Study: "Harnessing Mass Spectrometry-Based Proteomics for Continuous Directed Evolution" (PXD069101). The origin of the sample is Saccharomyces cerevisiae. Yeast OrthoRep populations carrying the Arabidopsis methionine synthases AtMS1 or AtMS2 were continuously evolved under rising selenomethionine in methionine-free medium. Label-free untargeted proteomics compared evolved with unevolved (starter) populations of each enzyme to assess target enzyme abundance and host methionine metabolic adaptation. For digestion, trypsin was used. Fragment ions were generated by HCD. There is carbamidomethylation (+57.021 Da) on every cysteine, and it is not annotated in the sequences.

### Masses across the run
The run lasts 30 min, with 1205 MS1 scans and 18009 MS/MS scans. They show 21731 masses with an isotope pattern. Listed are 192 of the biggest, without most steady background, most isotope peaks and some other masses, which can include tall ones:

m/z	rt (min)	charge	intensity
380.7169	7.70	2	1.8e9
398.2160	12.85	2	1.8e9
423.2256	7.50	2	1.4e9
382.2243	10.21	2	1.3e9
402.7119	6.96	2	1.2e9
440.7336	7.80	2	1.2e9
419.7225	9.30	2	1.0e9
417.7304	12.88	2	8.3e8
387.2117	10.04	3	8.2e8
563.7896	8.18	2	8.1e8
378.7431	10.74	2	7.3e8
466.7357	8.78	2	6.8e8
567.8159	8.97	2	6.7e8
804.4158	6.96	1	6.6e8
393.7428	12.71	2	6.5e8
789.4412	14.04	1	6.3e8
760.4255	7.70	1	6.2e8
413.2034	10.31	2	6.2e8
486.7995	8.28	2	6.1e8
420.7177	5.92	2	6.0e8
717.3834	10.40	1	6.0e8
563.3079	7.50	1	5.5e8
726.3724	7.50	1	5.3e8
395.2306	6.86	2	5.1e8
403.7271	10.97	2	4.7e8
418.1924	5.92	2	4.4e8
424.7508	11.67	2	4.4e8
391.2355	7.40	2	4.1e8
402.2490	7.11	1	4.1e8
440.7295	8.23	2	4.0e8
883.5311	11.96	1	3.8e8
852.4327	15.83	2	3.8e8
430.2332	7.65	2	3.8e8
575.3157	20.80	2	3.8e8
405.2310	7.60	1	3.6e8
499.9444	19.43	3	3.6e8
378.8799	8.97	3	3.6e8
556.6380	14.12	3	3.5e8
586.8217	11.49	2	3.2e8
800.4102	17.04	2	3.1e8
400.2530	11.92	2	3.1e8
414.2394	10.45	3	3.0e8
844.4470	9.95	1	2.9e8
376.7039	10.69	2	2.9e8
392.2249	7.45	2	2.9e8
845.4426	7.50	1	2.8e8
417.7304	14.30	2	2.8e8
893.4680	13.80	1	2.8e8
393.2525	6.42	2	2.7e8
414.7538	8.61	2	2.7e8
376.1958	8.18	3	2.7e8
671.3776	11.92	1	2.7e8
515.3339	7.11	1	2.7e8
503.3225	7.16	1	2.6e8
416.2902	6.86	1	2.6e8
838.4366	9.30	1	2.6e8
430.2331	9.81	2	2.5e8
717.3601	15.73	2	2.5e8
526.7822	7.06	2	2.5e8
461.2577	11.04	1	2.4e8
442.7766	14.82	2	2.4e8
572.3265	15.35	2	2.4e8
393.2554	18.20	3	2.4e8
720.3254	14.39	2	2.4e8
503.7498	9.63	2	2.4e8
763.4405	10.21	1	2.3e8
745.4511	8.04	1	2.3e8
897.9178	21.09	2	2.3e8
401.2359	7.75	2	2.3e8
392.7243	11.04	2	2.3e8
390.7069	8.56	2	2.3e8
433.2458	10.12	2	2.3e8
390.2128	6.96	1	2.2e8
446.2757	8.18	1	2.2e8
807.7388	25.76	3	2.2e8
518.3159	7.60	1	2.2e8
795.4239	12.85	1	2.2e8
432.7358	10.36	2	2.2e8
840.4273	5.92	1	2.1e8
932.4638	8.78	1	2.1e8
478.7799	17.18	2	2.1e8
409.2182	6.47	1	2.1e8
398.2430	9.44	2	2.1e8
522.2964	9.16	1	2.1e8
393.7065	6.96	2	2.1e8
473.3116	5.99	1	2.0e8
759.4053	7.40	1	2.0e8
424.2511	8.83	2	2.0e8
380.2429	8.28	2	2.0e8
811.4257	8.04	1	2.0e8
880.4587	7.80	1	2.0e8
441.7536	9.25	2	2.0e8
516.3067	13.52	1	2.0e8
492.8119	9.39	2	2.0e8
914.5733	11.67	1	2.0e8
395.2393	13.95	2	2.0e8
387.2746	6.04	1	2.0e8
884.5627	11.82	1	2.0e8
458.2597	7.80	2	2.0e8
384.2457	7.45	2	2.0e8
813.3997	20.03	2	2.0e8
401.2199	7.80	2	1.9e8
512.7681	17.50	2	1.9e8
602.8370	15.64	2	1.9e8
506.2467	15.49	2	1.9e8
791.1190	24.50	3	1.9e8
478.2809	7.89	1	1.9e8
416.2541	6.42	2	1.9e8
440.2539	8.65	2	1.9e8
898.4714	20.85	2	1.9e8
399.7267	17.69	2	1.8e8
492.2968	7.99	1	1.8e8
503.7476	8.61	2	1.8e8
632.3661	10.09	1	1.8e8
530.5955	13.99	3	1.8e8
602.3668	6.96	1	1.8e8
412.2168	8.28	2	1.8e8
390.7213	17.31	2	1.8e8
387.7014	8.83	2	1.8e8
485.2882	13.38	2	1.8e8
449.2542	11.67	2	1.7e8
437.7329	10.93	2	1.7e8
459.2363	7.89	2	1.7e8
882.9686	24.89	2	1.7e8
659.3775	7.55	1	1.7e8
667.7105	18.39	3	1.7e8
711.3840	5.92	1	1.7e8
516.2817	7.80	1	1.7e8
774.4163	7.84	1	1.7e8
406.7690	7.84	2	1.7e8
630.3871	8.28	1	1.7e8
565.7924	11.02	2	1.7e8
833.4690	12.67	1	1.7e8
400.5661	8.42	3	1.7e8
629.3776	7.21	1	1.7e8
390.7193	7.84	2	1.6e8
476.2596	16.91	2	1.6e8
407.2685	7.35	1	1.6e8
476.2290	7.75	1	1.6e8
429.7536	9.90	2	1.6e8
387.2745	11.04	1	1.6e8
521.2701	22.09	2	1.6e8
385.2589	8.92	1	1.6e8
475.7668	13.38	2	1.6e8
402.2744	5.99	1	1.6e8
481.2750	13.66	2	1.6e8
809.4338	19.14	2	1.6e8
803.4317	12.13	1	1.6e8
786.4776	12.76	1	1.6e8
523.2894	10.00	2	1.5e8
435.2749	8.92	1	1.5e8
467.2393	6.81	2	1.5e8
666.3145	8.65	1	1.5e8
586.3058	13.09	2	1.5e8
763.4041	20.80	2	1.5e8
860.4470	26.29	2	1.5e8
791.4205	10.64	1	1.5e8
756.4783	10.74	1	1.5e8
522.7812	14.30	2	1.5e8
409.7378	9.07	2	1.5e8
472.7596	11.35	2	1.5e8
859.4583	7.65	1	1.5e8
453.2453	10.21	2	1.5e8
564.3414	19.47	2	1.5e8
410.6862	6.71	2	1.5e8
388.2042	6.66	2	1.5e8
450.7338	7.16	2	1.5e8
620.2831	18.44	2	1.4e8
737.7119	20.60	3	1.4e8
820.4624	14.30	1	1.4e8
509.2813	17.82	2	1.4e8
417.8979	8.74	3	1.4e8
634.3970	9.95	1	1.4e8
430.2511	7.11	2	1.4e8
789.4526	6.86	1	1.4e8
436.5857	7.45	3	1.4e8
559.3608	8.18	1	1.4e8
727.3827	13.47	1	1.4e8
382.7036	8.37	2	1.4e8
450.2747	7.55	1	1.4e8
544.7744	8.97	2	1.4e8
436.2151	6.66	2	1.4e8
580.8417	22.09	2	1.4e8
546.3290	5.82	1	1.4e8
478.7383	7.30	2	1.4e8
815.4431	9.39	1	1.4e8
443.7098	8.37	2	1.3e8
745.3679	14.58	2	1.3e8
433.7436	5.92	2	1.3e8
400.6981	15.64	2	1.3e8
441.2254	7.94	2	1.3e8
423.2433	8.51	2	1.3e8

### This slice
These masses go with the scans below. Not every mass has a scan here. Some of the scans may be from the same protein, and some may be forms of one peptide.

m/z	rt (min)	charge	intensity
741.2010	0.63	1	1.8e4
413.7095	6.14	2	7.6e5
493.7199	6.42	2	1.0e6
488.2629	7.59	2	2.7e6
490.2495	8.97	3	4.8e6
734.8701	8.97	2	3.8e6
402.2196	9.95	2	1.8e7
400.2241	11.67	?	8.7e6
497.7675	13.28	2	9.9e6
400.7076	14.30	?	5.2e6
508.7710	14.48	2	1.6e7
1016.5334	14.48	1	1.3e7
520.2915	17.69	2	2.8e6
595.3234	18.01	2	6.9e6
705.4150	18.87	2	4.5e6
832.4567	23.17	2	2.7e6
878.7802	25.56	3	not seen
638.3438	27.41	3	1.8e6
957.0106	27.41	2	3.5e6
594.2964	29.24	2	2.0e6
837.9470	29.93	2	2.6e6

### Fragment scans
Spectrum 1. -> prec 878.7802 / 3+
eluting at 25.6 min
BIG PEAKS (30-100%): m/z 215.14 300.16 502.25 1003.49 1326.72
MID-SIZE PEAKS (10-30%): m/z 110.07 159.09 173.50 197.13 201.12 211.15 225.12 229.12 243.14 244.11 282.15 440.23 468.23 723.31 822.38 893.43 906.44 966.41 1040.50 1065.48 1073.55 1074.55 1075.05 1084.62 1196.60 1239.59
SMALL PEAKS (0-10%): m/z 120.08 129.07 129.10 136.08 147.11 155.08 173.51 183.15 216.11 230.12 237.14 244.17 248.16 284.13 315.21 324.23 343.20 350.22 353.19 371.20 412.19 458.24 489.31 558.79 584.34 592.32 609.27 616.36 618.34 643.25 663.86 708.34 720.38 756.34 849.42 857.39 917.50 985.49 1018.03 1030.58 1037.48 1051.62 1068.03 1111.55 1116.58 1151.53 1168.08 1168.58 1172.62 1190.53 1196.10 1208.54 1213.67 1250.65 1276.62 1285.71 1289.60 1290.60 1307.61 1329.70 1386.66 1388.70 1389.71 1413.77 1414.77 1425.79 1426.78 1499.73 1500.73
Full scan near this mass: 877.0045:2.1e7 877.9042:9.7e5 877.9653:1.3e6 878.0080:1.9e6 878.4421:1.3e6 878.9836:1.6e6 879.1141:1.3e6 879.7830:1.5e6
Interpreted peaks:
H immonium	110.07
y1-H2O	129.10
Y immonium	136.08
y1	147.11
a2	201.12
b2	229.12
b3-H2O	282.15
b3	300.16
y21^2+	1068.03
y10	1084.62
y22^2+	1111.55
y23^2+	1168.08
y23^2+ M+1	1168.58
y11	1213.67
y13	1413.77
y13 M+1	1414.77
Candidates:
* DIALSSGSACTSASLEPSYVLHALGK - 0.90

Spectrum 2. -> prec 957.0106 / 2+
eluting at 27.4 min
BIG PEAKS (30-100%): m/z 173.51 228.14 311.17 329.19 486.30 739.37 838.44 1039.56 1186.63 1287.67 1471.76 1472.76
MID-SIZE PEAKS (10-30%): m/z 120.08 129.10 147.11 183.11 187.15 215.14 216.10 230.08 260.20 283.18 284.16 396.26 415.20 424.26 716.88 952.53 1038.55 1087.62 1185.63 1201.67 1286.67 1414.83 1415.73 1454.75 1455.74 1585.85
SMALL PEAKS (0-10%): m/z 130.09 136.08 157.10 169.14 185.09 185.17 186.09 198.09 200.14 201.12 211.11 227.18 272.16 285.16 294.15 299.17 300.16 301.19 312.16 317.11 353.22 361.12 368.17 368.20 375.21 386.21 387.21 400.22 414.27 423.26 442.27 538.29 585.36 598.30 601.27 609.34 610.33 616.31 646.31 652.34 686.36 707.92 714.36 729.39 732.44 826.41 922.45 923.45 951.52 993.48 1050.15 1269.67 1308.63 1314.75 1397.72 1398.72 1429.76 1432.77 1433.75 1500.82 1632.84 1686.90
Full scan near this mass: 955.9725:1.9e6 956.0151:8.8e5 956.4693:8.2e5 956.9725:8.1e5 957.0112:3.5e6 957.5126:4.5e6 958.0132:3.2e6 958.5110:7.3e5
Interpreted peaks:
F immonium	120.08
y1-H2O	129.10
y1-NH3	130.09
Y immonium	136.08
y1	147.11
SI-H2O internal	183.11
GQ internal	186.09
TI-CO internal	187.15
NT-H2O internal	198.09
a2	200.14
SI internal	201.12
b2-NH3	211.11
TI internal	215.14
NT internal	216.10
b2	228.14
ND internal	230.08
y2	260.20
TIG internal	272.16
IGQ internal	299.17
a3	301.19
b3-H2O	311.17
b3-NH3	312.16
SND internal	317.11
b3	329.19
NTIG internal	386.21
TIGQ internal	400.22
a4	414.27
y3	423.26
b4-H2O	424.26
b4	442.27
y4	538.29
b6-H2O	609.34
y5	652.34
y6	739.37
y7	838.44
y8	951.52
y9	1038.55
y9 M+1	1039.56
y10	1185.63
y11	1286.67
y13	1471.76
b14-H2O	1472.76
Candidates:
* LNTIGQTFSIVSNDYLK - 0.99

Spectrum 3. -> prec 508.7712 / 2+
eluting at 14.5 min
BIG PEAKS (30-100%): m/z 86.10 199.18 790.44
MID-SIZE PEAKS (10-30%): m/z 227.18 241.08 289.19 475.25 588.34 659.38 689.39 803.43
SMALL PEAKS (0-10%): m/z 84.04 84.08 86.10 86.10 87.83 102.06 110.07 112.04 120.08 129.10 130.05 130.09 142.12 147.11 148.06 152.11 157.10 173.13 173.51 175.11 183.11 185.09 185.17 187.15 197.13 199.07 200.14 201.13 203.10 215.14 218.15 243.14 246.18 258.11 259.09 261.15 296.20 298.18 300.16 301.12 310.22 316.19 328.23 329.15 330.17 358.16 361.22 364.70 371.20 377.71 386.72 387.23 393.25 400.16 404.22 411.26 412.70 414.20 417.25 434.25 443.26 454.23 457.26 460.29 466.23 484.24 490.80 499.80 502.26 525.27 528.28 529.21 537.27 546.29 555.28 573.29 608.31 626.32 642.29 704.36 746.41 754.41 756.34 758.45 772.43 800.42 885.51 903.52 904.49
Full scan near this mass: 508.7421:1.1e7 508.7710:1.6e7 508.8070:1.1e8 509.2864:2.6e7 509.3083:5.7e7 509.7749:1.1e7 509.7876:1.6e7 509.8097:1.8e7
Interpreted peaks:
E-H2O immonium	84.04
K-NH3 immonium	84.08
L/I immonium	86.10
a1	102.06
y1-H2O	129.10
b1	130.05
y1-NH3	130.09
y1	147.11
b2-H2O	241.08
y2	246.18
b2	259.09
IEG internal	300.16
EGN internal	301.12
a3	330.17
b3	358.16
IEGN internal	414.20
y4	417.25
y5-H2O	528.28
y5	546.29
y6	659.38
y7	758.45
Candidates:
* [Acetyl]-SEVIEGNVK - 0.99

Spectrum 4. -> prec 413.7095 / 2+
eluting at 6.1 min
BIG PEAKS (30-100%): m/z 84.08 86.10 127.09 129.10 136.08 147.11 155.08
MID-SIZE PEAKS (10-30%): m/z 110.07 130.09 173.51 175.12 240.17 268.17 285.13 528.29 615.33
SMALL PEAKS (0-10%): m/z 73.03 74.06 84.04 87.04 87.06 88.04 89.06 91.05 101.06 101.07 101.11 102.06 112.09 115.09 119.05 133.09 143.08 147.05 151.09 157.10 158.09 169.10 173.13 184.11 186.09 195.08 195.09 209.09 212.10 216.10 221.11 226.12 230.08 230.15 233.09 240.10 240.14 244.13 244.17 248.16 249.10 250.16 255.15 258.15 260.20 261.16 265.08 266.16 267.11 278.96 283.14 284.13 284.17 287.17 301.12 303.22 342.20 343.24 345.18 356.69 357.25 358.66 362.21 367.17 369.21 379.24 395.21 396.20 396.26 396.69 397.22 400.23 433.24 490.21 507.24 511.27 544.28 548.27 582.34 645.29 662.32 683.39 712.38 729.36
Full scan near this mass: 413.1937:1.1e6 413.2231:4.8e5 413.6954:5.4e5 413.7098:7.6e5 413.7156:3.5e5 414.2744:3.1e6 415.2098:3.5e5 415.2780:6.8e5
Interpreted peaks:
Q-NH3 immonium	84.04
K-NH3 immonium	84.08
N immonium	87.06
D immonium	88.04
Q immonium	101.07
K immonium	101.11
a2	127.09
y1-H2O	129.10
y1-NH3	130.09
y1	147.11
b2	155.08
y2-NH3	244.13
a3	255.15
y2	261.16
b3	283.14
PDA internal	284.13
DAN internal	301.12
y5	544.28
y7	729.36
Candidates:
* PGQPDANK - 0.95

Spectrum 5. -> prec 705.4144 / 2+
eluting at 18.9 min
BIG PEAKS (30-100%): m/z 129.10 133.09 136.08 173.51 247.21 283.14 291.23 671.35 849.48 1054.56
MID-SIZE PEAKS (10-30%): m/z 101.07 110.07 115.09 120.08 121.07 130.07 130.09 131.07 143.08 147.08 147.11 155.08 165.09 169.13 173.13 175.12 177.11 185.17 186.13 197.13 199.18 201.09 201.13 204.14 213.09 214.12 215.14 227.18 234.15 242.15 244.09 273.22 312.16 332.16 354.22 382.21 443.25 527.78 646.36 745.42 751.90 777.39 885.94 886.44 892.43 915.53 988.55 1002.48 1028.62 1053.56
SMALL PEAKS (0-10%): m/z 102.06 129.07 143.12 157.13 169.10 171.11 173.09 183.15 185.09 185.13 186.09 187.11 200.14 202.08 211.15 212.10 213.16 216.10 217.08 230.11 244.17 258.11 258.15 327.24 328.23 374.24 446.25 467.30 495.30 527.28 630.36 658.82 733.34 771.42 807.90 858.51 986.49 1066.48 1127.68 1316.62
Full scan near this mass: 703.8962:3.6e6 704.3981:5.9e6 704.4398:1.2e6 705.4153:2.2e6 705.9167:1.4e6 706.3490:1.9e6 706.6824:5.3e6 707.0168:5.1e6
Interpreted peaks:
Q immonium	101.07
y1-H2O	129.10
y1-NH3	130.09
y1	147.11
b2	155.08
y2-H2O	186.13
y2-NH3	187.11
y2	204.14
b3	283.14
a4	354.22
y4	374.24
b4	382.21
a5	467.30
b5	495.30
y7	646.36
y8	745.42
y9	858.51
y10	915.53
y11	1028.62
y12	1127.68
Candidates:
* PGQVLGLVGTNGIGK - 0.90

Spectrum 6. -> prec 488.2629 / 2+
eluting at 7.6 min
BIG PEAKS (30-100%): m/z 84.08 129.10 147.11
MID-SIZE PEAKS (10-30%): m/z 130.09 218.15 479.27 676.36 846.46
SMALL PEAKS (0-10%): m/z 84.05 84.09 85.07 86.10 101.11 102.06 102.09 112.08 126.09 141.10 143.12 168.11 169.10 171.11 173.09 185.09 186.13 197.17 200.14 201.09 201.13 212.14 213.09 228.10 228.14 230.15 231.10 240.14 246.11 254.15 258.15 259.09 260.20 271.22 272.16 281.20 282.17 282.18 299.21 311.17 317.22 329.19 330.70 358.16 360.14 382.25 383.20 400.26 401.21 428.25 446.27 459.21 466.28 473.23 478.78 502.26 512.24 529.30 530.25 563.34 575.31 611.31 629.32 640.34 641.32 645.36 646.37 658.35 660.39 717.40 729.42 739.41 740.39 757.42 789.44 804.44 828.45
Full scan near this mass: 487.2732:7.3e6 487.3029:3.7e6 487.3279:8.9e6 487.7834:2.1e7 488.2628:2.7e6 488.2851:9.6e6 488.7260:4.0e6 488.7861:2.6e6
Interpreted peaks:
E-H2O immonium	84.05
K-NH3 immonium	84.08
L/I immonium	86.10
a1	101.11
E immonium	102.06
y1-H2O	129.10
y1-NH3	130.09
y1	147.11
y2	260.20
y3-H2O	299.21
y3	317.22
TEE internal	360.14
y4-H2O	428.25
y4	446.27
y5	575.31
y6-H2O	658.35
y6	676.36
Candidates:
* KNGTEEGLK - 0.65
* KGNTEEGLK - 0.30
These differ by one swap of neighbours.

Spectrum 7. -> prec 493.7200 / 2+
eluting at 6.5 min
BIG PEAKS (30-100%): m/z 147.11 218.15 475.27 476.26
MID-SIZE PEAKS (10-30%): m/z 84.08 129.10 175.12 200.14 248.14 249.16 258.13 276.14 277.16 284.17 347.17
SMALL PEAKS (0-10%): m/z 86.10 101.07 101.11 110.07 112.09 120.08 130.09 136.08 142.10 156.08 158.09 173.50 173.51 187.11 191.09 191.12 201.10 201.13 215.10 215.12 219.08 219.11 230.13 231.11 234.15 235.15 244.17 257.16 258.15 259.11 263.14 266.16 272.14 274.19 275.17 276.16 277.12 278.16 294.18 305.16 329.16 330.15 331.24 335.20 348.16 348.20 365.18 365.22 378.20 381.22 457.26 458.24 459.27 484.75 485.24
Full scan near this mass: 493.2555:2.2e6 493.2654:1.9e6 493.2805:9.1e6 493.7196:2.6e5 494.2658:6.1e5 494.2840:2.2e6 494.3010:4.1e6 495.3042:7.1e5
Interpreted peaks:
K-NH3 immonium	84.08
a1	101.11
y1-H2O	129.10
y1-NH3	130.09
Y immonium	136.08
y1	147.11
b2	258.15
Candidates:
* KEDYGSCK - 0.80
* none of these - 0.20

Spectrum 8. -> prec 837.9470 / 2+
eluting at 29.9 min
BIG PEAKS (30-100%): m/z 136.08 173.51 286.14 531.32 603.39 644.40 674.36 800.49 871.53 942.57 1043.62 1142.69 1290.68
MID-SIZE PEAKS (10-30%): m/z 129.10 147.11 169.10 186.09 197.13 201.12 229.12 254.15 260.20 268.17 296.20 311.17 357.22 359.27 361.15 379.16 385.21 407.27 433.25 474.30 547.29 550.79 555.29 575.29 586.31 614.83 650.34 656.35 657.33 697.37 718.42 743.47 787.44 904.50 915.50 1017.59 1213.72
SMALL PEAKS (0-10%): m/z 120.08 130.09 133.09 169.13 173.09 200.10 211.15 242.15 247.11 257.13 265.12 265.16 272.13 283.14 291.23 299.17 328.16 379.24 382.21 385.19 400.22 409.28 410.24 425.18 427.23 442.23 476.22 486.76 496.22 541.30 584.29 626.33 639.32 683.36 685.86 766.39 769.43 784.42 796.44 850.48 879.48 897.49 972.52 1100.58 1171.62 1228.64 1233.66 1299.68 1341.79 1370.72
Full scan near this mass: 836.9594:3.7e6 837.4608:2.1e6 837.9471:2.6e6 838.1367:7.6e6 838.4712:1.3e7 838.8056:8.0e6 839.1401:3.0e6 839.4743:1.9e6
Interpreted peaks:
F immonium	120.08
y1-H2O	129.10
y1-NH3	130.09
y1	147.11
a2	201.12
b2	229.12
y2	260.20
b3	286.14
a4	357.22
b4	385.21
y3	407.27
b5	442.23
y5	603.39
y6	718.42
y7	904.50
y8	1017.59
y10	1233.66
y11	1290.68
Candidates:
* DLGVGSELWDPVFIK - 0.99

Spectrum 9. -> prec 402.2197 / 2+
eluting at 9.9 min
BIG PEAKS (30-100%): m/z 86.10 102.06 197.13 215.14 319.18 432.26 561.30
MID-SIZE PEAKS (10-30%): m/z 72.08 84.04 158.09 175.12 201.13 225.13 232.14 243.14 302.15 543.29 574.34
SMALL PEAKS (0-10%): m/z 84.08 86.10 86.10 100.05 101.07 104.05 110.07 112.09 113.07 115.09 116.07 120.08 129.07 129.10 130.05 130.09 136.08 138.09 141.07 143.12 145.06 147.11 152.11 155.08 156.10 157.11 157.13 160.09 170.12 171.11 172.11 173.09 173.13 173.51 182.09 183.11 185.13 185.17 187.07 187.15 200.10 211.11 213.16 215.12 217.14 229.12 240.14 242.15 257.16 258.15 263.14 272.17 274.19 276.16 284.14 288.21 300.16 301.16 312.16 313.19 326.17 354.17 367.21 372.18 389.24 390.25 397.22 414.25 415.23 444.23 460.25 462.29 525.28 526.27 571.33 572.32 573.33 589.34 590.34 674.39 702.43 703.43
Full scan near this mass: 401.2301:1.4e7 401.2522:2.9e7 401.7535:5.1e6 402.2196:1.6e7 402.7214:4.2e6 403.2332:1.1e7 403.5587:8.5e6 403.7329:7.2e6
Interpreted peaks:
E-H2O immonium	84.04
L/I immonium	86.10
a1	102.06
R-NH3 immonium	112.09
SG internal	145.06
y1-H2O	157.11
y1-NH3	158.09
LS-CO internal	173.13
y1	175.12
LS-H2O internal	183.11
LS internal	201.13
y2-NH3	215.12
a2	215.14
b2-H2O	225.13
y2	232.14
LSG-H2O internal	240.14
b2	243.14
LSG internal	258.15
y3-H2O	301.16
y3-NH3	302.15
y3	319.18
b3-H2O	354.17
b3	372.18
y4-H2O	414.25
y4-NH3	415.23
y4	432.26
y5-H2O	543.29
y5	561.30
y6	674.39
Candidates:
* ELELSGR - 0.99

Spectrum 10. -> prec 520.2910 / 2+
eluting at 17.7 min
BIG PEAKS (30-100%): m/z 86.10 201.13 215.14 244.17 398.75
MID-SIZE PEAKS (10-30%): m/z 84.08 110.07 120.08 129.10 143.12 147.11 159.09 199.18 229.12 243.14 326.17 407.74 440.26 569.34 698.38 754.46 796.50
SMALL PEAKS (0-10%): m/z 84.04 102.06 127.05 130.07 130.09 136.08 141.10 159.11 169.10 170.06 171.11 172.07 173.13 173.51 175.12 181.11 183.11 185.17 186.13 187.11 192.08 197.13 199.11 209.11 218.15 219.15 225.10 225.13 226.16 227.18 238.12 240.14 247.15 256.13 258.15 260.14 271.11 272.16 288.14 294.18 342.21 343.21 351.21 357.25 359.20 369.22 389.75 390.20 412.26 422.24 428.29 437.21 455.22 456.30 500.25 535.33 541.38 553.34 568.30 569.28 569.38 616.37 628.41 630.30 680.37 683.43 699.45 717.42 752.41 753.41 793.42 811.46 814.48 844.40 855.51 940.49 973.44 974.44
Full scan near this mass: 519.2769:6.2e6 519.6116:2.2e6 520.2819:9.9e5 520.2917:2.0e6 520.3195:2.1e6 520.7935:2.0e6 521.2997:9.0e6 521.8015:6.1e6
Interpreted peaks:
E-H2O immonium	84.04
K-NH3 immonium	84.08
L/I immonium	86.10
E immonium	102.06
y1-H2O	129.10
y1-NH3	130.09
y1	147.11
a2	201.13
y2-H2O	226.16
b2	229.12
y2	244.17
PLD internal	326.17
b3	342.21
y3	359.20
EPLD internal	455.22
b5	568.30
y5	569.34
y6-H2O	680.37
y6	698.38
y7	811.46
Candidates:
* DLIEPLDPK - 0.99

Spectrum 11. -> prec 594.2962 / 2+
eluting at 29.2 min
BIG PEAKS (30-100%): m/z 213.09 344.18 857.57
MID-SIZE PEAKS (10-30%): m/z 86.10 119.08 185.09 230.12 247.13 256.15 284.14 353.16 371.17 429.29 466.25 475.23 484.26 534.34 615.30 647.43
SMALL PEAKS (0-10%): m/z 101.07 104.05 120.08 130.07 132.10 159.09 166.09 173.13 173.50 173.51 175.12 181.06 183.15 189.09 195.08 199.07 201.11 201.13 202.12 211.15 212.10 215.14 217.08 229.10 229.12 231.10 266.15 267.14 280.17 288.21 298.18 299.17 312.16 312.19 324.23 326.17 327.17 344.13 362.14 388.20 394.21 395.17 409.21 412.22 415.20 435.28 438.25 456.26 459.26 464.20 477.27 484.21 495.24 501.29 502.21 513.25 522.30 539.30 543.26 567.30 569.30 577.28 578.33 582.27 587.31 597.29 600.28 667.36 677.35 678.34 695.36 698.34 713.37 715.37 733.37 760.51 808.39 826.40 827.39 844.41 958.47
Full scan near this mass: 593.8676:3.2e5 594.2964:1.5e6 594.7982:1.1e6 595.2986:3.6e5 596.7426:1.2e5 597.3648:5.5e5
Interpreted peaks:
L/I immonium	86.10
a1	101.07
y1	175.12
y4	475.23
b5-NH3	567.30
b6-H2O	695.36
b6	713.37
b7	827.39
Candidates:
* QADIRENGER - 0.70
* none of these - 0.30

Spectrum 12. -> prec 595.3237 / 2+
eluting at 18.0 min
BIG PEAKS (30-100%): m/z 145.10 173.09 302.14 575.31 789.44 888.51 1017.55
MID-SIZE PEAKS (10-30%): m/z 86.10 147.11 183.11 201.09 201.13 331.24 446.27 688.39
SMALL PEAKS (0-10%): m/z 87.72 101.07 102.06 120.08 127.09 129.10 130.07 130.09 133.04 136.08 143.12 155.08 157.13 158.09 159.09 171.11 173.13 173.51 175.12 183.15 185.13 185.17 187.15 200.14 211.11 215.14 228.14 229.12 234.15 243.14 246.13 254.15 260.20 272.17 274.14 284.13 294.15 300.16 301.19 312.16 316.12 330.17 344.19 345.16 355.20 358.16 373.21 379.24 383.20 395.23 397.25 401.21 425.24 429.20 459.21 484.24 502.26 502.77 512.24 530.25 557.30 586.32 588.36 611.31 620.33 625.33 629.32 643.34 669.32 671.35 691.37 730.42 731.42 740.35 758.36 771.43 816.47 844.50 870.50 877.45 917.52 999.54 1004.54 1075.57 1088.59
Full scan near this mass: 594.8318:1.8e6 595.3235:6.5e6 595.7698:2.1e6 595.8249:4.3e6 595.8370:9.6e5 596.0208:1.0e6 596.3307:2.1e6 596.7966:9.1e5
Interpreted peaks:
L/I immonium	86.10
E immonium	102.06
y1-H2O	129.10
y1-NH3	130.09
a2	145.10
y1	147.11
b2-H2O	155.08
AL-CO internal	157.13
b2	173.09
VT-CO internal	173.13
VT-H2O internal	183.11
AL internal	185.13
TI-CO internal	187.15
AE internal	201.09
VT internal	201.13
EV-H2O internal	211.11
TI internal	215.14
EV internal	229.12
IE internal	243.14
y2	260.20
a3	274.14
b3-H2O	284.13
AEV internal	300.16
b3	302.14
EVT-H2O internal	312.16
EDA internal	316.12
EVT internal	330.17
y3	331.24
TIE internal	344.19
IED internal	358.16
a4	373.21
b4-H2O	383.20
y7^2+	395.23
b4	401.21
IEDA internal	429.20
y4	446.27
TIED internal	459.21
b5-H2O	484.24
b5	502.26
y5-H2O	557.30
y5	575.31
p-H2O^2+	586.32
y6	688.39
y7-H2O	771.43
y7	789.44
y8-H2O	870.50
y8	888.51
y9-H2O	999.54
y9	1017.55
y10	1088.59
Candidates:
* TAEVTIEDALK - 0.99

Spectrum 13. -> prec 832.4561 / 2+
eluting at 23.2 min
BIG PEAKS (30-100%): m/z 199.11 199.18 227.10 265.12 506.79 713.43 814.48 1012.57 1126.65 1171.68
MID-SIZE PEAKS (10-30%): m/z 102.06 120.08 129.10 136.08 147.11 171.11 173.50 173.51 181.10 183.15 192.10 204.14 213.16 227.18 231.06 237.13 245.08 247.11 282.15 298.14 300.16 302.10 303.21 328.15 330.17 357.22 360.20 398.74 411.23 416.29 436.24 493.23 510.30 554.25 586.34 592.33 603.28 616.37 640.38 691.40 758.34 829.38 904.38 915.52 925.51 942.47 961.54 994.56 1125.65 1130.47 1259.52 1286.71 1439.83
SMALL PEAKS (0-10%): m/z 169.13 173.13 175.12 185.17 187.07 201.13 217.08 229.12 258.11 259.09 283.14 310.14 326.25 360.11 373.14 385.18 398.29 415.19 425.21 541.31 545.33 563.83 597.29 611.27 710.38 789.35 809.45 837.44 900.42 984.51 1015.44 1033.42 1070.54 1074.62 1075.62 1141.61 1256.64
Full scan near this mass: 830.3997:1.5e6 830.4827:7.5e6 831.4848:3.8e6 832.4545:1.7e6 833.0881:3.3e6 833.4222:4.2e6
Interpreted peaks:
y1-H2O	129.10
Y immonium	136.08
y1	147.11
a2	237.13
b2-H2O	247.11
b2	265.12
b3-H2O	360.20
y4	436.24
b4	493.23
y12^2+	586.34
y6	592.33
y7	691.40
y10	961.54
y11	1074.62
y11 M+1	1075.62
y12	1171.68
y13	1286.71
Candidates:
* YTLDPLGNVVGVTSTK - 0.99

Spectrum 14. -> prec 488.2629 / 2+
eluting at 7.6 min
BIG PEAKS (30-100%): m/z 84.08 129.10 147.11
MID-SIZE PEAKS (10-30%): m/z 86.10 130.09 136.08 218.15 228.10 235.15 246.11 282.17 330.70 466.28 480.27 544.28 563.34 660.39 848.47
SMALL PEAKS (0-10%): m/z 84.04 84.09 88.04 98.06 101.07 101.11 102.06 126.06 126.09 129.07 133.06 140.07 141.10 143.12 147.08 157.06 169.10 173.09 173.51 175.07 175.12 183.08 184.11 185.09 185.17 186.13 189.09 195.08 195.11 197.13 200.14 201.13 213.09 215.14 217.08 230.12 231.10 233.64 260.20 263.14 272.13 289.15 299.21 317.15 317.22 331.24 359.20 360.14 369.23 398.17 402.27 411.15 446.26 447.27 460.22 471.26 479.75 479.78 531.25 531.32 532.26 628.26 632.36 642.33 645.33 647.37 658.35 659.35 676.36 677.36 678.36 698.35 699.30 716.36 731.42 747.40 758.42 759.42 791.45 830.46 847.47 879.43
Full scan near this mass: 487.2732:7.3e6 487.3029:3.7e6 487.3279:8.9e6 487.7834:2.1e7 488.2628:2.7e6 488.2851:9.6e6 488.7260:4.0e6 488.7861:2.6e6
Interpreted peaks:
E-H2O immonium	84.04
K-NH3 immonium	84.08
L/I immonium	86.10
a1	101.11
E immonium	102.06
y1-H2O	129.10
y1-NH3	130.09
y1	147.11
y2	260.20
y3-H2O	299.21
y3	317.22
y4	446.26
p-NH3^2+	479.75
y6-H2O	658.35
y6	676.36
b7-NH3	699.30
Candidates:
* KNGTEEGLK - 0.75
* none of these - 0.25

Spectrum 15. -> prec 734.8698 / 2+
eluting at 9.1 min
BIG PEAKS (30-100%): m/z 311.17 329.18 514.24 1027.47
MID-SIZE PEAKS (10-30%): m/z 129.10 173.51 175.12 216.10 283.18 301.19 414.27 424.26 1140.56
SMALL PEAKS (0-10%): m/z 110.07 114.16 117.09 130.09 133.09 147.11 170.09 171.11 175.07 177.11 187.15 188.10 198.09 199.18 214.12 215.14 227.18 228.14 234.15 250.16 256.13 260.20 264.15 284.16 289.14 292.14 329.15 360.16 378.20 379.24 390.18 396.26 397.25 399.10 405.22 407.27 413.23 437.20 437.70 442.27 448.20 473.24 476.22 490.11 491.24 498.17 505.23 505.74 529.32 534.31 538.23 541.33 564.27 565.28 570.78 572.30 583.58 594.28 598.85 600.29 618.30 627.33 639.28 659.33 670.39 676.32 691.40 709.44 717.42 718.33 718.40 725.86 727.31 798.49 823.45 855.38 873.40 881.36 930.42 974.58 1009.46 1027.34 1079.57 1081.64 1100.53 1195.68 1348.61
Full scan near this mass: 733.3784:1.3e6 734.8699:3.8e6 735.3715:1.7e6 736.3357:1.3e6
Interpreted peaks:
H immonium	110.07
y1-H2O	129.10
y1-NH3	130.09
y1	147.11
SS internal	175.07
TI-CO internal	187.15
a3	188.10
b3-H2O	198.09
IL-CO internal	199.18
TI internal	215.14
b3	216.10
IL internal	227.18
y2	234.15
PGH internal	292.14
a4	301.19
b4-H2O	311.17
b4	329.18
y7-NH3^2+	360.16
y4	378.20
LPGH internal	405.22
a5	414.27
b5-H2O	424.26
y8^2+	437.20
y8^2+ M+1	437.70
b5	442.27
y10-H2O^2+	505.23
y10-H2O^2+ M+1	505.74
y10^2+	514.24
y5	538.23
y11^2+	570.78
b13^2+	618.30
y12^2+	627.33
y6	639.28
y7-H2O	718.33
p-H2O^2+	725.86
y8-H2O	855.38
y8	873.40
y9	930.42
y10-H2O	1009.46
y10	1027.47
y11	1140.56
Candidates:
* GGTILPGHPTCGSSK - 0.99

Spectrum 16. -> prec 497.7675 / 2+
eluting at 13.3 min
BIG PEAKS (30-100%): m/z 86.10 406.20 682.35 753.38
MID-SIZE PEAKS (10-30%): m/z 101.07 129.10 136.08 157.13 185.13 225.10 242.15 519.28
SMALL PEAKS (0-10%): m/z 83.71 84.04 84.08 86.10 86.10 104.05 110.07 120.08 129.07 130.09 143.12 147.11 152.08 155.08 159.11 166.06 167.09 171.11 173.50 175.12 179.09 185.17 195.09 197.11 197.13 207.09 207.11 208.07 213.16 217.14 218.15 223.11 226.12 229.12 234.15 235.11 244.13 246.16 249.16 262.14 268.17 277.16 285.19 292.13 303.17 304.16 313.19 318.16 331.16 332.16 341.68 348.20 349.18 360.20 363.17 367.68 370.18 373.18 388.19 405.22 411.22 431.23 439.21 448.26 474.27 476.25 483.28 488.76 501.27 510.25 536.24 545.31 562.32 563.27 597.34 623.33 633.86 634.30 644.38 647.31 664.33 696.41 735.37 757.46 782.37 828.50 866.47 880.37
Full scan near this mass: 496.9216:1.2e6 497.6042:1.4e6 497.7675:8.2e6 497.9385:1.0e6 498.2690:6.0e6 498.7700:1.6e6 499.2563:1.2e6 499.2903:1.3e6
Interpreted peaks:
K-NH3 immonium	84.08
L/I immonium	86.10
a2	101.07
b2	129.07
y1-H2O	129.10
y1-NH3	130.09
Y immonium	136.08
IG-CO internal	143.12
y1	147.11
AL-CO internal	157.13
IG internal	171.11
AL internal	185.13
AY-CO internal	207.11
AY internal	235.11
b3	242.15
y2-H2O	244.13
YI-CO internal	249.16
y2	262.14
YI internal	277.16
a4	285.19
b4	313.19
y3-H2O	331.16
y6^2+	341.68
LAY internal	348.20
y3	349.18
IGSD internal	373.18
y4-H2O	388.19
AYIG internal	405.22
y4	406.20
a5	448.26
b5	476.25
p-H2O^2+	488.76
y5-H2O	501.27
y5	519.28
y6-H2O	664.33
y6	682.35
y7-H2O	735.37
y7	753.38
y8	866.47
Candidates:
* GALAYIGSDK - 0.99

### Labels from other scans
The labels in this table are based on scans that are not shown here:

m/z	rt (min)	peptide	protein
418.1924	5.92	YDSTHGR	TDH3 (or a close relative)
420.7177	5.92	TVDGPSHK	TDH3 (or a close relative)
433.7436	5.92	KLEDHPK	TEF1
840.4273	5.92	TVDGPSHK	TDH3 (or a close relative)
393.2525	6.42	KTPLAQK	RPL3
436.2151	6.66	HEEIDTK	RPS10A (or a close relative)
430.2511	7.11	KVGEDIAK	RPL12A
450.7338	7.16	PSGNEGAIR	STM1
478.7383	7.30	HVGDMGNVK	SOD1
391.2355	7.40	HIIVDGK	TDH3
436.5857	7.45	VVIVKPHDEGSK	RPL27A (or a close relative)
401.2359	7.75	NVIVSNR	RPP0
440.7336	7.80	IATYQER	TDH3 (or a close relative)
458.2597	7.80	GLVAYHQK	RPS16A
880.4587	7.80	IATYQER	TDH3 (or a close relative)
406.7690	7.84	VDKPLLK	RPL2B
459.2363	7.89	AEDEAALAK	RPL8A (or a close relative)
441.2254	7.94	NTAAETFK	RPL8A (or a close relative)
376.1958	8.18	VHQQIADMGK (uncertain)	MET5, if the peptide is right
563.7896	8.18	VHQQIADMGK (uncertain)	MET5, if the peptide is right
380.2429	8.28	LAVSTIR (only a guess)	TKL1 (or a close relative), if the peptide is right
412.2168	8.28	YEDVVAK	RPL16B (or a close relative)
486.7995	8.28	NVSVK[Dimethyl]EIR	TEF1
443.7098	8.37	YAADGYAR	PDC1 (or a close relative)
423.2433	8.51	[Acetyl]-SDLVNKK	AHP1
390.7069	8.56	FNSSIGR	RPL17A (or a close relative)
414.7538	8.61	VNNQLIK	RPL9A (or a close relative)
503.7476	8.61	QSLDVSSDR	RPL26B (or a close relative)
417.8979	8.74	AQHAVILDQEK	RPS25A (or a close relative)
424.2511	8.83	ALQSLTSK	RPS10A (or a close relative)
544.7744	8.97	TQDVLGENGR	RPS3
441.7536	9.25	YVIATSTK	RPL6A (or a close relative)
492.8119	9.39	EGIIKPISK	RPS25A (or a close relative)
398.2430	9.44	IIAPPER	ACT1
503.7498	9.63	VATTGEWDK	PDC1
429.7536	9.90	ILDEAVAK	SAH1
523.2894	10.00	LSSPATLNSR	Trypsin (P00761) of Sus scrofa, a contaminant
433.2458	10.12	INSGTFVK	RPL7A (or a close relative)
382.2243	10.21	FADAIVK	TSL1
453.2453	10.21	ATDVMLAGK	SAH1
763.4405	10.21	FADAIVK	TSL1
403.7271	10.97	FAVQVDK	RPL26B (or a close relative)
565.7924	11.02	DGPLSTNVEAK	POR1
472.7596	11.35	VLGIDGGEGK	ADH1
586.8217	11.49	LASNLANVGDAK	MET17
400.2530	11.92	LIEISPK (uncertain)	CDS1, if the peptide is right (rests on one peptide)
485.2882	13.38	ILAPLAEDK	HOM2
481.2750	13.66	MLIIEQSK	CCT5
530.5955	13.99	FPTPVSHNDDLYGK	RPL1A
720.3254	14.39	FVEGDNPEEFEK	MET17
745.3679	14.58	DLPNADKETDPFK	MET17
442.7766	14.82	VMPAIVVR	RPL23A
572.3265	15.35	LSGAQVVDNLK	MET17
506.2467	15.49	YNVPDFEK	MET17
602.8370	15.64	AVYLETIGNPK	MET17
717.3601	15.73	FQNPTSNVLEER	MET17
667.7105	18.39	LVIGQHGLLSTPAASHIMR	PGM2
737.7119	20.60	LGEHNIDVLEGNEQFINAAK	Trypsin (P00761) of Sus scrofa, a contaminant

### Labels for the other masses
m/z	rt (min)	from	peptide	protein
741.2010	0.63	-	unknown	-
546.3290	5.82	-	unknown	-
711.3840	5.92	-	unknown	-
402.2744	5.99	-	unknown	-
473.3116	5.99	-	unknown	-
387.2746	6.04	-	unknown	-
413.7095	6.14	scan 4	PGQPDANK	YCK2
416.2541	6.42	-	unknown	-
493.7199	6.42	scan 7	KEDYGSCK (uncertain)	YDR341C, if the peptide is right
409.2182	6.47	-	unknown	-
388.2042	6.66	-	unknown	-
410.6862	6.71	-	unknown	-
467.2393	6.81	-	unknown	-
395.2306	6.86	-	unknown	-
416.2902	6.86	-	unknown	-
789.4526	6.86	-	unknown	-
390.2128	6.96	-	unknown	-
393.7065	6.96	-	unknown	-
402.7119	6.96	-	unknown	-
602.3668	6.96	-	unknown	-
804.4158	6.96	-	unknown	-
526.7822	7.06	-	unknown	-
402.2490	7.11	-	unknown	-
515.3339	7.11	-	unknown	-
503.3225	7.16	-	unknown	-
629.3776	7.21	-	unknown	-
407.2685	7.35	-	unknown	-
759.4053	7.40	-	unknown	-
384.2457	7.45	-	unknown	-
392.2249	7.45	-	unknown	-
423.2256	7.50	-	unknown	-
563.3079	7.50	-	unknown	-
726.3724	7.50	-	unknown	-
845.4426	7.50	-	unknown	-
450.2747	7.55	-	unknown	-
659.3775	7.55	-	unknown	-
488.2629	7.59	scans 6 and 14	KNGTEEGLK (uncertain)	GUS1, if the peptide is right
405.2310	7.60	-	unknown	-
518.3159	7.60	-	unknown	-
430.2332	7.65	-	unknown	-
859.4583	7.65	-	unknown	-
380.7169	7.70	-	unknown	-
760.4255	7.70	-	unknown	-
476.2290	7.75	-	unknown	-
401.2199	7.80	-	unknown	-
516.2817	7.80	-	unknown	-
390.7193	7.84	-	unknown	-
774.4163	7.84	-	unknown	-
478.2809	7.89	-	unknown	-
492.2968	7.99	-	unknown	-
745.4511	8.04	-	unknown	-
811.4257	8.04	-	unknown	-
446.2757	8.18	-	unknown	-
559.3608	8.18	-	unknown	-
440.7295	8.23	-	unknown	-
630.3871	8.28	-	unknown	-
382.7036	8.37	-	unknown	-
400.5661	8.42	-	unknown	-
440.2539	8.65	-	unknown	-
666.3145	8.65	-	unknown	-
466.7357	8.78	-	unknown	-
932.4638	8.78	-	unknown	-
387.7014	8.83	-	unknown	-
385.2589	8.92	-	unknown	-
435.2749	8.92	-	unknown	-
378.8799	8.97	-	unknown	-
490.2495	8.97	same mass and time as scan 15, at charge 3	GGTILPGHPTCGSSK	ILV3
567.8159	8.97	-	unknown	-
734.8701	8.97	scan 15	GGTILPGHPTCGSSK	ILV3
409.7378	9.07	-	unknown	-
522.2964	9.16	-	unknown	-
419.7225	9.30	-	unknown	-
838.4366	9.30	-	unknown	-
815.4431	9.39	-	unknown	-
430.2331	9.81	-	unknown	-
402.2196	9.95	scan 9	ELELSGR	ADE12
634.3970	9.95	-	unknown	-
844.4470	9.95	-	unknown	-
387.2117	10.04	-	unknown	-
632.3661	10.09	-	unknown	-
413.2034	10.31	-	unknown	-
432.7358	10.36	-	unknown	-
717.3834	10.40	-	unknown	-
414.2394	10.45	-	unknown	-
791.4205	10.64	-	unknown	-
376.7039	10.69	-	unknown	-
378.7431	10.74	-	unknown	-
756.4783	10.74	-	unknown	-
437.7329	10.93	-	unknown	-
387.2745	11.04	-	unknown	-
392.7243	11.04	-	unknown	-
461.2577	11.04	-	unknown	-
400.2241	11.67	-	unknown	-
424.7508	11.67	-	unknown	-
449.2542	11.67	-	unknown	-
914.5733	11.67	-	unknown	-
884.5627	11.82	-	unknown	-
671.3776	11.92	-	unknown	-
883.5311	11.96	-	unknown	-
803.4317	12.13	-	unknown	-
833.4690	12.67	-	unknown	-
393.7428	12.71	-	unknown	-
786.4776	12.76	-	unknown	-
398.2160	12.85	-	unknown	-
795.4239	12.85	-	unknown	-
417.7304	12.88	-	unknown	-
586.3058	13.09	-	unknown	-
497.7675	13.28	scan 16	GALAYIGSDK	NDE1
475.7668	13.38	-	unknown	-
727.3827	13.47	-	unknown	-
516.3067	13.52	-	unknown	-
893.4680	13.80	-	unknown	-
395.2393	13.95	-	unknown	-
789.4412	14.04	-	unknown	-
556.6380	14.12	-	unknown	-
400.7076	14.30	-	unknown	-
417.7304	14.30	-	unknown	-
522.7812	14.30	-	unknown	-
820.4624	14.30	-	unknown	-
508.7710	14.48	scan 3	[Acetyl]-SEVIEGNVK	FPR1
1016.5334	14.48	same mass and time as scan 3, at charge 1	[Acetyl]-SEVIEGNVK	FPR1
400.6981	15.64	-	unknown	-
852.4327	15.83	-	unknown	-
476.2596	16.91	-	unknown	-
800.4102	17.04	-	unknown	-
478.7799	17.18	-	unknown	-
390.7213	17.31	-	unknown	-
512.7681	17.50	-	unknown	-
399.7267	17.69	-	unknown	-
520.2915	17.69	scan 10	DLIEPLDPK	MGM101
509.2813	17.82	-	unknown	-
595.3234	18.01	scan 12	TAEVTIEDALK	RPS12
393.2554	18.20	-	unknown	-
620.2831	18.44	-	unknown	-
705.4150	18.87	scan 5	PGQVLGLVGTNGIGK	RLI1
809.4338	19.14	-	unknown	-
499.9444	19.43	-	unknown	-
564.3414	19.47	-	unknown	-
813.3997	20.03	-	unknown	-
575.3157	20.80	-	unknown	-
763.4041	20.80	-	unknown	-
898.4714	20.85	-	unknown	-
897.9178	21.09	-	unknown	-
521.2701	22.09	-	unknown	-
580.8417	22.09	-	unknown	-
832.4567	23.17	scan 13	YTLDPLGNVVGVTSTK	PFK2
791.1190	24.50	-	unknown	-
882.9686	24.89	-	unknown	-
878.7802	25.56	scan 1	DIALSSGSACTSASLEPSYVLHALGK	NFS1
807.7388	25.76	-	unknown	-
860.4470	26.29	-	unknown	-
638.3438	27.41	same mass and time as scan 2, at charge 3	LNTIGQTFSIVSNDYLK	PST1
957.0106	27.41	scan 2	LNTIGQTFSIVSNDYLK	PST1
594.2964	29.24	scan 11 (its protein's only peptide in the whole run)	QADIRENGER (uncertain)	SLP1, if the peptide is right (rests on one peptide)
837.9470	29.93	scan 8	DLGVGSELWDPVFIK	MGM101

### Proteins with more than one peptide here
- Scans 8 and 10: 2 peptides of Mitochondrial genome maintenance protein MGM101 (MGM101, P32787). These scans cover residues 120-128 and 219-233 of its 269 residues.